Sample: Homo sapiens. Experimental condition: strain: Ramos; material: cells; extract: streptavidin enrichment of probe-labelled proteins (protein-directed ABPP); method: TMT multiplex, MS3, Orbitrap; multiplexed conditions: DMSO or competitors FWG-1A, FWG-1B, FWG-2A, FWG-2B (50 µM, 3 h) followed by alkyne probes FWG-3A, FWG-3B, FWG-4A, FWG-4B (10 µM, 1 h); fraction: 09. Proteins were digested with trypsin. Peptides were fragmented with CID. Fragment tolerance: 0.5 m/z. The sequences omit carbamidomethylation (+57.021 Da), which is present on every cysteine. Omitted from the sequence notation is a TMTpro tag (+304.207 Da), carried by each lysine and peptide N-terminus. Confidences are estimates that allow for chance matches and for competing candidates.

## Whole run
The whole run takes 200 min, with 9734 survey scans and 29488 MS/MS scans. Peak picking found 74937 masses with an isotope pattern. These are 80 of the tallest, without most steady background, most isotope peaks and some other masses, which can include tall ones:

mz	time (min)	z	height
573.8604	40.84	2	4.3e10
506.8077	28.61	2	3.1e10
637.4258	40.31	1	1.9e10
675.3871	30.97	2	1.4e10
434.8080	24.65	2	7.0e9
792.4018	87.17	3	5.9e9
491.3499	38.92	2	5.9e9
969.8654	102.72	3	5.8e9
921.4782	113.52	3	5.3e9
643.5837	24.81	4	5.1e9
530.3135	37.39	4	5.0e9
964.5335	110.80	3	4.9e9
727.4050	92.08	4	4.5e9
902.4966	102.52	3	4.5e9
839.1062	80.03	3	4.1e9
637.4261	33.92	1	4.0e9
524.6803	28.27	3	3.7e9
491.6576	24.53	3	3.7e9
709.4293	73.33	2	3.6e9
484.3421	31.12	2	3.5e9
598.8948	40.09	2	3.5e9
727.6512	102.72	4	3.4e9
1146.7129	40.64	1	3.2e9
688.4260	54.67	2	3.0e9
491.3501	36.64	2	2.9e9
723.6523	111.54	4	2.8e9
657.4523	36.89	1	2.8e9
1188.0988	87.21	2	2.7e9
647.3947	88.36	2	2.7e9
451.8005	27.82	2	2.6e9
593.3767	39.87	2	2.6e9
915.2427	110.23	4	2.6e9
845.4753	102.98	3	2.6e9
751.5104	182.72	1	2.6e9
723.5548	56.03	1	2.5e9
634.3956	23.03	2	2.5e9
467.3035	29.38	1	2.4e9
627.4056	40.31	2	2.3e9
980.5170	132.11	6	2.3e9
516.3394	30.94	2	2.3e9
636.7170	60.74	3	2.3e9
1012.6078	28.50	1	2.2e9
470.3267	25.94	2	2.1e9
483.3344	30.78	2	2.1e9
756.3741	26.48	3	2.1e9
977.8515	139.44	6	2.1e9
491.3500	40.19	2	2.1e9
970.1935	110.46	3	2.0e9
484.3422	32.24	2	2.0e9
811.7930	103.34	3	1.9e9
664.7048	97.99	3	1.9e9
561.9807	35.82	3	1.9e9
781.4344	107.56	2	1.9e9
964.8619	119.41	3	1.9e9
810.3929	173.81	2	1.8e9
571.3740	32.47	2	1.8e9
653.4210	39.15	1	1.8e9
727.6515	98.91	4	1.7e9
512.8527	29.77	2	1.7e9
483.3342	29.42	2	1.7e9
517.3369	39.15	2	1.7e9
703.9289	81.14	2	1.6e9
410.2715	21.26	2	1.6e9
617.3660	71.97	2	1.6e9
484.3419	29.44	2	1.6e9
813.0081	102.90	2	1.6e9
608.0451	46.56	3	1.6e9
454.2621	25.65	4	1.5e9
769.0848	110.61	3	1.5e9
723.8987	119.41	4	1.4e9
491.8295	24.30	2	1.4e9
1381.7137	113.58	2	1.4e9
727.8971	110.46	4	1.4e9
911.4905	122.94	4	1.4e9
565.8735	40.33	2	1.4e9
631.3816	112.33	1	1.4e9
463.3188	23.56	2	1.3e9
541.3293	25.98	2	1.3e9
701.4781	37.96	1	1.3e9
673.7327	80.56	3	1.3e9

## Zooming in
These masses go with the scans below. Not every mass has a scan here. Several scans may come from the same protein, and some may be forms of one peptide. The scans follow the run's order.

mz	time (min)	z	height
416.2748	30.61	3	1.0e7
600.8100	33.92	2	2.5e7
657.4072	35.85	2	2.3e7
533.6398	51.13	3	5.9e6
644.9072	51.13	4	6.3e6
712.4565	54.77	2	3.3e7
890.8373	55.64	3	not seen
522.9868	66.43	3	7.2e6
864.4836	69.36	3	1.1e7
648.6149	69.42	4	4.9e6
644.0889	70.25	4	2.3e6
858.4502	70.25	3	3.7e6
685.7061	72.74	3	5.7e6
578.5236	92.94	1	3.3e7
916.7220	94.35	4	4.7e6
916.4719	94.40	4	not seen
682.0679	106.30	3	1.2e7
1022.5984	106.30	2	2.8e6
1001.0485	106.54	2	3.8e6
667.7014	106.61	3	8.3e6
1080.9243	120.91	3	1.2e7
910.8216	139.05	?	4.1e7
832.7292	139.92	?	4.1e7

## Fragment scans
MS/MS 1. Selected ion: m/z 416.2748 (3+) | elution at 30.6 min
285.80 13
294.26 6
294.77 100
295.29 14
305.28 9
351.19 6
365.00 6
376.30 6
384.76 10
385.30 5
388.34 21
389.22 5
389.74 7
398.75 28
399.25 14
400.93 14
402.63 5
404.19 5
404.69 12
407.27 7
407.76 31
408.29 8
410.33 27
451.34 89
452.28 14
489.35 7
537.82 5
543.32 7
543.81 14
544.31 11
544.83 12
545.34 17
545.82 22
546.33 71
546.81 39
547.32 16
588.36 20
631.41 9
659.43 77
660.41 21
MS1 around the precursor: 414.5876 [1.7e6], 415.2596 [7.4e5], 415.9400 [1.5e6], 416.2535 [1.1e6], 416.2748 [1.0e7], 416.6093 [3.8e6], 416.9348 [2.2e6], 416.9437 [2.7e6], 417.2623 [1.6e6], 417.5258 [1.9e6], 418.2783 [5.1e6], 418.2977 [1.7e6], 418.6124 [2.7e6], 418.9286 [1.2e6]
Potential peptides: unidentified

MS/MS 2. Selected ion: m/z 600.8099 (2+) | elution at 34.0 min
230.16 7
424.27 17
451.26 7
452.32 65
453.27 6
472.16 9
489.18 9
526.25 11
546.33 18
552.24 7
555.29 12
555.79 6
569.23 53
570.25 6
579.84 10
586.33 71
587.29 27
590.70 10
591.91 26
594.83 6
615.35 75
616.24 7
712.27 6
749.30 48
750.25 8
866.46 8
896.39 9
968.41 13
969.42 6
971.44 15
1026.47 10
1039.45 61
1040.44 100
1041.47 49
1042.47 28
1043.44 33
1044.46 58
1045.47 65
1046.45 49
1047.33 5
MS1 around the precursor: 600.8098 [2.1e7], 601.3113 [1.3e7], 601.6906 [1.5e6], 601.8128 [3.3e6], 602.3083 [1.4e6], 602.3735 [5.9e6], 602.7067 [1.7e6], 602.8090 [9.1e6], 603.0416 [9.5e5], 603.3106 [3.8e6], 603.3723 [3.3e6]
Potential peptides: {"FYPPGCR": "99%"}
Protein: Thiol S-methyltransferase TMT1A (TMT1A, Q9H8H3) (or a close relative)
Fragment matches: b2 = 615.35, y5 = 586.33, b1 = 452.32, y5-NH3 = 569.23, y6 = 749.30, precursor-H2O++ = 591.91, a1 = 424.27, b6 = 1026.47, y4-NH3 = 472.16, y4 = 489.18, y6 iso1 = 750.25, b5 = 866.46, b2 iso1 = 616.24, b3 = 712.27, b1 iso1 = 453.27, y5-NH3 iso1 = 570.25

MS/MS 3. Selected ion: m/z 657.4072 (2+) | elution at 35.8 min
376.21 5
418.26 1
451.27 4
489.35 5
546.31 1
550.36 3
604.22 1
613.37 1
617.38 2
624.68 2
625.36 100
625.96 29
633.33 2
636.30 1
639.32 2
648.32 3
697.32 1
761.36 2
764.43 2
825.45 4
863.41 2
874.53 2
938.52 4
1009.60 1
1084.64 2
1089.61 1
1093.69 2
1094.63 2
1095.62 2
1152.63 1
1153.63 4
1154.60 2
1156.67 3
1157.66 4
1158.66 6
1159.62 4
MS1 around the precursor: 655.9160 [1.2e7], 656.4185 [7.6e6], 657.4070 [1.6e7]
Potential peptides: {"ALGAM(ox)VK": "90%"}
Protein: Stalled ribosome sensor GCN1 (GCN1, Q92616)
Fragment matches: b2 = 489.35, b1 = 376.21, y5 = 825.45, y1 = 451.27, y6 = 938.52, precursor-H2O++ = 648.32, y2 = 550.36, b4 = 617.38, b6 = 863.41, b5 = 764.43, b3 = 546.31

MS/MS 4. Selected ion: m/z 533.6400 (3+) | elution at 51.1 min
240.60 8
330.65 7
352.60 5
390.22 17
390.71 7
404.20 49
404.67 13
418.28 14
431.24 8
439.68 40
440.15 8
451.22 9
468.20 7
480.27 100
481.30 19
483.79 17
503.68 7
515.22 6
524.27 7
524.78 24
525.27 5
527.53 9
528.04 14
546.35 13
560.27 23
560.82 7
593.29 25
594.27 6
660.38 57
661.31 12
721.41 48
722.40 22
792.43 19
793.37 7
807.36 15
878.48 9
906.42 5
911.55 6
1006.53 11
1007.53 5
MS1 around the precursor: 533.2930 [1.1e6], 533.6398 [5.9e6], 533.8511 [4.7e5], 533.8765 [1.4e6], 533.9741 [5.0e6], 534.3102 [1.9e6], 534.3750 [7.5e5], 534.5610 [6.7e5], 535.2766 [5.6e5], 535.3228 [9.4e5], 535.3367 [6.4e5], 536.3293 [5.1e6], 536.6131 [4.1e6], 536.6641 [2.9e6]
Potential peptides: {"LQNFAQLPAHR": "99%"}
Protein: Caspase-2 (CASP2, P42575)
Fragment matches: y4 = 480.27, b3 = 660.38, b4++ = 404.20, y6 = 721.41, b5++ = 439.68, y5 = 593.29, b7++ = 560.27, y6 iso1 = 722.40, y4 iso1 = 481.30, y7 = 792.43, a1 = 390.22, b4 = 807.36, b1 = 418.28, b2 = 546.35, b3 iso1 = 661.31, b6 = 1006.53, b5 = 878.48, b5-H2O++ or b5-NH3++ = 431.24, y4++ = 240.60, y7 iso1 = 793.37, b6++ = 503.68, b3++ = 330.65, y5 iso1 = 594.27, b6 iso1 = 1007.53

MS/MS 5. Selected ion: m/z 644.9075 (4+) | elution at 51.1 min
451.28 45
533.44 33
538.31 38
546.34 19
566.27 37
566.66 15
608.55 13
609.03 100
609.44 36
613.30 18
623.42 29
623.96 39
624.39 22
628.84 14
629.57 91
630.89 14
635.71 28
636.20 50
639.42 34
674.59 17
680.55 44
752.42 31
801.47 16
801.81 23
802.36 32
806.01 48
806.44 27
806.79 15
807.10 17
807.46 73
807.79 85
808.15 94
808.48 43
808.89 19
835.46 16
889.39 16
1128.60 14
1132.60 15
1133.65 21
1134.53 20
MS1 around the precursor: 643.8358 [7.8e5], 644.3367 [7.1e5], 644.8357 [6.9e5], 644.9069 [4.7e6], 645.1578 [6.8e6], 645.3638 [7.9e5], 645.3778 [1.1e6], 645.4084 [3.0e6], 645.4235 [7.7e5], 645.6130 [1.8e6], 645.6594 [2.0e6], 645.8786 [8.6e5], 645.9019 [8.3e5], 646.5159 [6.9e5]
Potential peptides: {"KGIKEEVQLTSK": "99%"}
Protein: Stalled ribosome sensor GCN1 (GCN1, Q92616)
Fragment matches: b8+++ = 609.03, y1 = 451.28, b10+++ = 680.55, y2 = 538.31, y3 = 639.42, b6+++ = 533.44, y4 = 752.42, y9++ = 835.46, b7+++ = 566.66

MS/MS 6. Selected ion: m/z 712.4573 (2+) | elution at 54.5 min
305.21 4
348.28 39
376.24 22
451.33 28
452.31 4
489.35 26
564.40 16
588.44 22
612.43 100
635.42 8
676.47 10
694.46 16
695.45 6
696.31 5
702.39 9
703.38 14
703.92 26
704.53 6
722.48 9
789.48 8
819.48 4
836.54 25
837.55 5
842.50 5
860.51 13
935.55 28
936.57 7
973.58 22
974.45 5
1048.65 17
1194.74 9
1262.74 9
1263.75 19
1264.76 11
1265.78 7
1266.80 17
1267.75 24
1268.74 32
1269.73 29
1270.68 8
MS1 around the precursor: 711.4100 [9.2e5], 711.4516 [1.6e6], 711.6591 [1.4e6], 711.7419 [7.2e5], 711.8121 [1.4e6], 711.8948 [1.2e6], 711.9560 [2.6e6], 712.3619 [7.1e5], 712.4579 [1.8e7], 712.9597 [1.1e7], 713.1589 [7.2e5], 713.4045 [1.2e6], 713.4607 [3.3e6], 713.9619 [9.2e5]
Potential peptides: {"AIVNSALK": "99%"}
Protein: SUN domain-containing protein 1 (SUN1, O94901)
Fragment matches: a1 = 348.28, y1 = 451.33, y6 = 935.55, b2 = 489.35, y5 = 836.54, b7 = 973.58, b3 = 588.44, b1 = 376.24, y7 = 1048.65, y2 = 564.40, precursor-H2O++ = 703.38, b6 = 860.51, y4 = 722.48, b4 = 702.39, y3 = 635.42, b5 = 789.48, y6 iso1 = 936.57, y5 iso1 = 837.55, b6-H2O = 842.50, b7 iso1 = 974.45, y5-NH3 = 819.48, y1 iso1 = 452.31

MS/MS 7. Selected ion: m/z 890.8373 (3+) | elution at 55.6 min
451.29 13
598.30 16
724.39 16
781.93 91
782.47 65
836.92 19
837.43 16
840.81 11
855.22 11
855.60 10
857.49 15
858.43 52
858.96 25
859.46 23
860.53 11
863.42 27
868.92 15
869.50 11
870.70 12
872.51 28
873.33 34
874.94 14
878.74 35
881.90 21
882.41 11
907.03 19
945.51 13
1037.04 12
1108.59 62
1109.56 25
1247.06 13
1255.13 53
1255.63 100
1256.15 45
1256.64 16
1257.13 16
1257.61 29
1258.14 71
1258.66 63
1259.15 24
Potential peptides: {"QRPSEIKDYSPYFK": "90%"}
Protein: Keratin, type I cytoskeletal 16 (KRT16, P08779) (or a close relative), a common contaminant
Fragment matches: b8++ = 781.93, y6 = 1108.59, y4 = 858.43, b9++ = 863.42, y6 iso1 = 1109.56, b10++ = 907.03, y2 = 598.30, b7++ = 724.39, y5 = 945.51, y1 = 451.29, b12++ = 1037.04

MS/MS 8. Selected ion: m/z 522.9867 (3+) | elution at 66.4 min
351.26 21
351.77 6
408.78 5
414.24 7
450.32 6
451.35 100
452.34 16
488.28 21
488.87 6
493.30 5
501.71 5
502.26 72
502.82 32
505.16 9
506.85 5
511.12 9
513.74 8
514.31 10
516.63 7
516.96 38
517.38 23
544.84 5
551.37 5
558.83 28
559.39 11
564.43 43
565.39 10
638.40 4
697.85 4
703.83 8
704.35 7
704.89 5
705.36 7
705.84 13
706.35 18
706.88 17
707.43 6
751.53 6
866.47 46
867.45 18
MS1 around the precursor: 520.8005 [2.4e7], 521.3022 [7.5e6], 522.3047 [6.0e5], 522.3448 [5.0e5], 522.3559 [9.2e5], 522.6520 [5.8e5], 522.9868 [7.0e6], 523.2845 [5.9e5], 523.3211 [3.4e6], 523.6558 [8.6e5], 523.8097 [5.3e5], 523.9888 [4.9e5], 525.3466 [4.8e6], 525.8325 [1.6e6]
Potential peptides: {"FVSLDHIK": "99%"}
Protein: DNA excision repair protein ERCC-6-like (ERCC6L, Q2NKX8)
Fragment matches: y1 = 451.35, b6++ = 502.26, b5 = 866.47, y2 = 564.43, precursor-H2O+++ = 516.96, b7++ or y7++ = 558.83, y3++ = 351.26, b5 iso1 = 867.45, y2 iso1 = 565.39, b4 = 751.53, b2 = 551.37, y4++ = 408.78, b3 = 638.40

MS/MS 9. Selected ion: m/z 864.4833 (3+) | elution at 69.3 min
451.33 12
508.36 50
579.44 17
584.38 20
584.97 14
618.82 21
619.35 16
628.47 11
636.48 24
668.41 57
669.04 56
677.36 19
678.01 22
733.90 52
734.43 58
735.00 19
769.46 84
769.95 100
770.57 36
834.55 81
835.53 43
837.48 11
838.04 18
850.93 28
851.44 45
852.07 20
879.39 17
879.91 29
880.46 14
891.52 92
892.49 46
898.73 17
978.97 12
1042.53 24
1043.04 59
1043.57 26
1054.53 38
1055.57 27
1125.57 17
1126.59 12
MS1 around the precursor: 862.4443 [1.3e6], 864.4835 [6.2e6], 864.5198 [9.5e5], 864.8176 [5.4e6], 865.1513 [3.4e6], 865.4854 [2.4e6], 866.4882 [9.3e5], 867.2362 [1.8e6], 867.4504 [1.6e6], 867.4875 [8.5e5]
Potential peptides: {"HLLEGQNASVLAYGPTGAGK": "99%"}
Protein: Kinesin-like protein KIF22 (KIF22, Q14807)
Fragment matches: y7 = 891.52, b12++ = 769.46, y6 = 834.55, b18++ = 1043.04, b3 = 668.41, b11++ = 733.90, y2 = 508.36, y7 iso1 = 892.49, b13++ = 851.44, y6 iso1 = 835.53, y8 = 1054.53, b14++ = 879.91, y8 iso1 = 1055.57, y4 = 636.48, b8++ = 584.38, b10++ = 677.36, y9 = 1125.57, y3 = 579.44, y9 iso1 = 1126.59, b16++ = 978.97, y1 = 451.33

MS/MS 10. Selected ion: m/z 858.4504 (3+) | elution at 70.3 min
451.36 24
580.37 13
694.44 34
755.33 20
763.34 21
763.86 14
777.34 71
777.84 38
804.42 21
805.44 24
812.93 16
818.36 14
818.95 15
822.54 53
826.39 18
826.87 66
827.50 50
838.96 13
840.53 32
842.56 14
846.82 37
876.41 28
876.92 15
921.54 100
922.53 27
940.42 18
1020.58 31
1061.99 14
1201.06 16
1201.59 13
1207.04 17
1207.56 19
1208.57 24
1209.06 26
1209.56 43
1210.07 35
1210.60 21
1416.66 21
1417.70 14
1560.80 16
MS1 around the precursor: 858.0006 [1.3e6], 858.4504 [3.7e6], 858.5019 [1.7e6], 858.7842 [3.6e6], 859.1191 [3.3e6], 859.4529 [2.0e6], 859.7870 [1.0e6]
Potential peptides: {"AAMFTAGSNFNHVVQNEK": "99%"}
Protein: Protein-S-isoprenylcysteine O-methyltransferase (ICMT, O60725)
Fragment matches: y5 = 921.54, b12++ = 777.34, b13++ = 826.87, y4 = 822.54, y3 = 694.44, y6 = 1020.58, b14++ = 876.41, y5 iso1 = 922.53, y4-NH3 = 805.44, y1 = 451.36, b11 = 1416.66, y4-H2O = 804.42, b5 = 826.39, b15++ = 940.42, b11 iso1 = 1417.70, b17++ = 1061.99, y2 = 580.37, y12++ = 838.96

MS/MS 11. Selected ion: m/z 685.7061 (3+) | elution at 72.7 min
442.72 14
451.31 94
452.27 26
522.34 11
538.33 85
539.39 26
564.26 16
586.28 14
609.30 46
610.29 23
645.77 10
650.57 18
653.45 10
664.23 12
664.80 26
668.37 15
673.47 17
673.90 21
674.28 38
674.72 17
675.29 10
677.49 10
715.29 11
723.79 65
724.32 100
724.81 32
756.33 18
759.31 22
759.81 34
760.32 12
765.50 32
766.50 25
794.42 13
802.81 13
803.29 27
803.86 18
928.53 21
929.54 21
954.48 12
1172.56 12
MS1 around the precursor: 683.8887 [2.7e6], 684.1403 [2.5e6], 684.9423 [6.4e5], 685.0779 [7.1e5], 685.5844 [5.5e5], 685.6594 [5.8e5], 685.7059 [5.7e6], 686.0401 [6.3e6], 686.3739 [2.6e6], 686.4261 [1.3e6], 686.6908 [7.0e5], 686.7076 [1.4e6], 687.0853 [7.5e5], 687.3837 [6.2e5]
Potential peptides: {"FTVIYNEQM(ox)ASK": "99%"}
Protein: Thiol S-methyltransferase TMT1A (TMT1A, Q9H8H3)
Fragment matches: b9++ = 724.32, y1 = 451.31, y2 = 538.33, y3 = 609.30, b10++ = 759.81, b4 = 765.50, y2 iso1 = 539.39, y3 iso1 = 610.29, b5 = 928.53, b8++ = 650.57, y4 = 756.33, y7++ = 564.26, b7++ = 586.28, y5++ = 442.72, b11++ or y11++ = 802.81, y8++ = 645.77

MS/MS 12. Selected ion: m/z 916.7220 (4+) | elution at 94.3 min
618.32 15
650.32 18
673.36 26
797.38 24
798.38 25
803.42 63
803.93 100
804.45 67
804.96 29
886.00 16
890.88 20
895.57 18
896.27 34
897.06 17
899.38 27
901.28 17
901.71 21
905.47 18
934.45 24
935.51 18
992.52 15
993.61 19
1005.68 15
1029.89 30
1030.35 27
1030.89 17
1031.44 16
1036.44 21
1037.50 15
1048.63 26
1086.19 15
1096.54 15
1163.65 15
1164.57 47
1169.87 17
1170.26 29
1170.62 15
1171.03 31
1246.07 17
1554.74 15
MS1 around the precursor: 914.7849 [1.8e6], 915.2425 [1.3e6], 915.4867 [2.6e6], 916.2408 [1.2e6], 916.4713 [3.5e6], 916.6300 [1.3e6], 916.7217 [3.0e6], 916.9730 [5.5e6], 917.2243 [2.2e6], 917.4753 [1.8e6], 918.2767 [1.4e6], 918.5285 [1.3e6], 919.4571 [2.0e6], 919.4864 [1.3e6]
Potential peptides: {"DGPVCLQVKPCTPEFYQTHFQLAYR isolated at M+1": "90%"}
Protein: Caspase-2 (CASP2, P42575)
Fragment matches: b9++ = 803.93, y16++ = 1029.89, b4 = 673.36, y6 = 797.38, y7 = 934.45, y5 = 650.32, y17++ = 1246.07, y14++ = 901.28, y9 = 1163.65

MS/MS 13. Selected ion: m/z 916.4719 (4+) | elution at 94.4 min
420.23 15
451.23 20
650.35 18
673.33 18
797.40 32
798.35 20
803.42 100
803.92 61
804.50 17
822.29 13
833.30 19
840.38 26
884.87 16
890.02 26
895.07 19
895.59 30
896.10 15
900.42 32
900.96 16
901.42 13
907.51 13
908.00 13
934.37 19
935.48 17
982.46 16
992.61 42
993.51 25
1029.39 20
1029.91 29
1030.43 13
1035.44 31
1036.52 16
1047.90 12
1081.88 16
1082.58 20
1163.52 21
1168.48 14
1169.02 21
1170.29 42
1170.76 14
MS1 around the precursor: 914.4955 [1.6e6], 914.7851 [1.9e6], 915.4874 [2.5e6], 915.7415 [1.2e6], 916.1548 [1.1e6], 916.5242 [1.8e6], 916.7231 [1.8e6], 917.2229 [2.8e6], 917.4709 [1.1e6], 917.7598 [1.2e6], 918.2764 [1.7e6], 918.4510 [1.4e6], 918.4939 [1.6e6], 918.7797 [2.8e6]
Potential peptides: {"DGPVCLQVKPCTPEFYQTHFQLAYR": "99%"}
Protein: Caspase-2 (CASP2, P42575)
Fragment matches: b9++ = 803.42, y6 = 797.40, y8 = 1035.44, y16++ = 1029.91, b15++ = 1169.02, y9 = 1163.52, y6 iso1 = 798.35, y7 = 934.37, b5 = 833.30, b4 = 673.33, y5 = 650.35, y14++ = 900.96, y8 iso1 = 1036.52, b12++ = 982.46, y24+++ = 1081.88, b1 = 420.23

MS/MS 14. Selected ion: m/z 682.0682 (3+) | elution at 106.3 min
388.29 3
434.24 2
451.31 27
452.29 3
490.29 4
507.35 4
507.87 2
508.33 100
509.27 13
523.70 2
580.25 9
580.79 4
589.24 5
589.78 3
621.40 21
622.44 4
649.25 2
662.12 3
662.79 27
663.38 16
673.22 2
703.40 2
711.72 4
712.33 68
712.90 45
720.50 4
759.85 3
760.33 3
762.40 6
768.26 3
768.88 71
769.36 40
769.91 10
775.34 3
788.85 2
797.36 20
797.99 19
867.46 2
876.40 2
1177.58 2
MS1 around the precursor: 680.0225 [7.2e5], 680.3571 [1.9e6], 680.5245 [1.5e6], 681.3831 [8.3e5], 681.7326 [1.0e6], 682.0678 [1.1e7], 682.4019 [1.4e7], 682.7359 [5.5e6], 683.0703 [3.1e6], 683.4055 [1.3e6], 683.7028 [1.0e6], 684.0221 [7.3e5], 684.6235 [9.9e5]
Potential peptides: {"ESGAINTSLFVLGK": "99%"}
Protein: Kinesin-like protein KIF22 (KIF22, Q14807)
Fragment matches: y2 = 508.33, b12++ = 768.88, b11++ = 712.33, y1 = 451.31, b10++ = 662.79, y3 = 621.40, y2 iso1 = 509.27, b9-H2O++ = 580.25, b5 = 762.40, b9++ = 589.24, y2-H2O = 490.29, y4 = 720.50, y3 iso1 = 622.44, y1 iso1 = 452.29, b9 = 1177.58, b6 = 876.40, y5 = 867.46, b4 = 649.25, b1 = 434.24

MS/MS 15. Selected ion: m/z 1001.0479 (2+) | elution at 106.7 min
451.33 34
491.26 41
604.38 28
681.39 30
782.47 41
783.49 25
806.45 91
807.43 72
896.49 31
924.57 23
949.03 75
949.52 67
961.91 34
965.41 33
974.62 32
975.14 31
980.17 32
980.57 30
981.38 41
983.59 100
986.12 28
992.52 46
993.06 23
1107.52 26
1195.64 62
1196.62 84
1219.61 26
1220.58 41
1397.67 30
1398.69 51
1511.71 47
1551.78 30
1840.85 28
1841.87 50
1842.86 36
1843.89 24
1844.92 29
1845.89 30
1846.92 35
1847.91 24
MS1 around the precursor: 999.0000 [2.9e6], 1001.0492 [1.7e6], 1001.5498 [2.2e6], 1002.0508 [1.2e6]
Potential peptides: {"WISDWNLTTEK": "99%"}
Protein: Eukaryotic translation initiation factor 3 subunit M (EIF3M, Q7L2H7)
Fragment matches: b4 = 806.45, y7 = 1195.64, y4 = 782.47, b1 = 491.26, y1 = 451.33, y9 = 1397.67, y3 = 681.39, b2 = 604.38, b7 = 1219.61, y4 iso1 = 783.49

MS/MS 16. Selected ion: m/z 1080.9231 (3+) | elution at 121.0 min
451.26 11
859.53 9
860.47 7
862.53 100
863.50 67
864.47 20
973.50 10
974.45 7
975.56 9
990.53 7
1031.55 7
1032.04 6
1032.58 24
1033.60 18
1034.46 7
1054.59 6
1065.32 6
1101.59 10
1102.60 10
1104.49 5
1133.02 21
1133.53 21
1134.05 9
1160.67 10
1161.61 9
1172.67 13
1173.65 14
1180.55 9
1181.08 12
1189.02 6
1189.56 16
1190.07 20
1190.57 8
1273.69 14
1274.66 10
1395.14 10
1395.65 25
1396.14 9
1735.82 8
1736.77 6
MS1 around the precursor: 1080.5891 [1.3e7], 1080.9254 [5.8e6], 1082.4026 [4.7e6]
Potential peptides: unassigned

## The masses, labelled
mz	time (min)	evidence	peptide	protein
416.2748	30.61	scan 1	unknown	-
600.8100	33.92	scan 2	FYPPGCR	TMT1A (or a close relative)
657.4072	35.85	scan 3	ALGAM(ox)VK	GCN1
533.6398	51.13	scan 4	LQNFAQLPAHR	CASP2
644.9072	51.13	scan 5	KGIKEEVQLTSK	GCN1
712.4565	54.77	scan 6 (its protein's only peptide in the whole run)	AIVNSALK	SUN1 (rests on one peptide)
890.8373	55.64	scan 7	QRPSEIKDYSPYFK	KRT16 (or a close relative), a contaminant
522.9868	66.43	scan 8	FVSLDHIK	ERCC6L
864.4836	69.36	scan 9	HLLEGQNASVLAYGPTGAGK	KIF22
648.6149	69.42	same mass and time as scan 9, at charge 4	HLLEGQNASVLAYGPTGAGK	KIF22
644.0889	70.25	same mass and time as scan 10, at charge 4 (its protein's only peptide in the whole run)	AAMFTAGSNFNHVVQNEK	ICMT (rests on one peptide)
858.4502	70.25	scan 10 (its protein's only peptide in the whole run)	AAMFTAGSNFNHVVQNEK	ICMT (rests on one peptide)
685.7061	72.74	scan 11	FTVIYNEQM(ox)ASK	TMT1A
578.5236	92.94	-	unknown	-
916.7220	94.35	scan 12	DGPVCLQVKPCTPEFYQTHFQLAYR isolated at M+1	CASP2
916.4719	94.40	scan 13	DGPVCLQVKPCTPEFYQTHFQLAYR	CASP2
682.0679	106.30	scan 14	ESGAINTSLFVLGK	KIF22
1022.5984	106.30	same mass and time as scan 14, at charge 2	ESGAINTSLFVLGK	KIF22
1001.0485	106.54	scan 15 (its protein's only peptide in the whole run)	WISDWNLTTEK	EIF3M (rests on one peptide)
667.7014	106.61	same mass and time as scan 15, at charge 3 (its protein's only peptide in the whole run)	WISDWNLTTEK	EIF3M (rests on one peptide)
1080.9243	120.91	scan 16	unknown	-
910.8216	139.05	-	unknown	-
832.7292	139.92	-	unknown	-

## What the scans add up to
- Scans 2 and 11: 2 peptides of Thiol S-methyltransferase TMT1A (TMT1A, Q9H8H3). These scans cover residues 43-54 and 87-93 of its 244 residues. 1 of the peptides could also come from a close relative.
- Scans 3 and 5: 2 peptides of Stalled ribosome sensor GCN1 (GCN1, Q92616). These scans cover residues 818-829 and 1680-1686 of its 2671 residues.
- Scans 4, 12 and 13: 2 peptides of Caspase-2 (CASP2, P42575). These scans cover residues 169-193 and 255-265 of its 452 residues.
- Scans 9 and 14: 2 peptides of Kinesin-like protein KIF22 (KIF22, Q14807). These scans cover residues 114-133 and 293-306 of its 665 residues.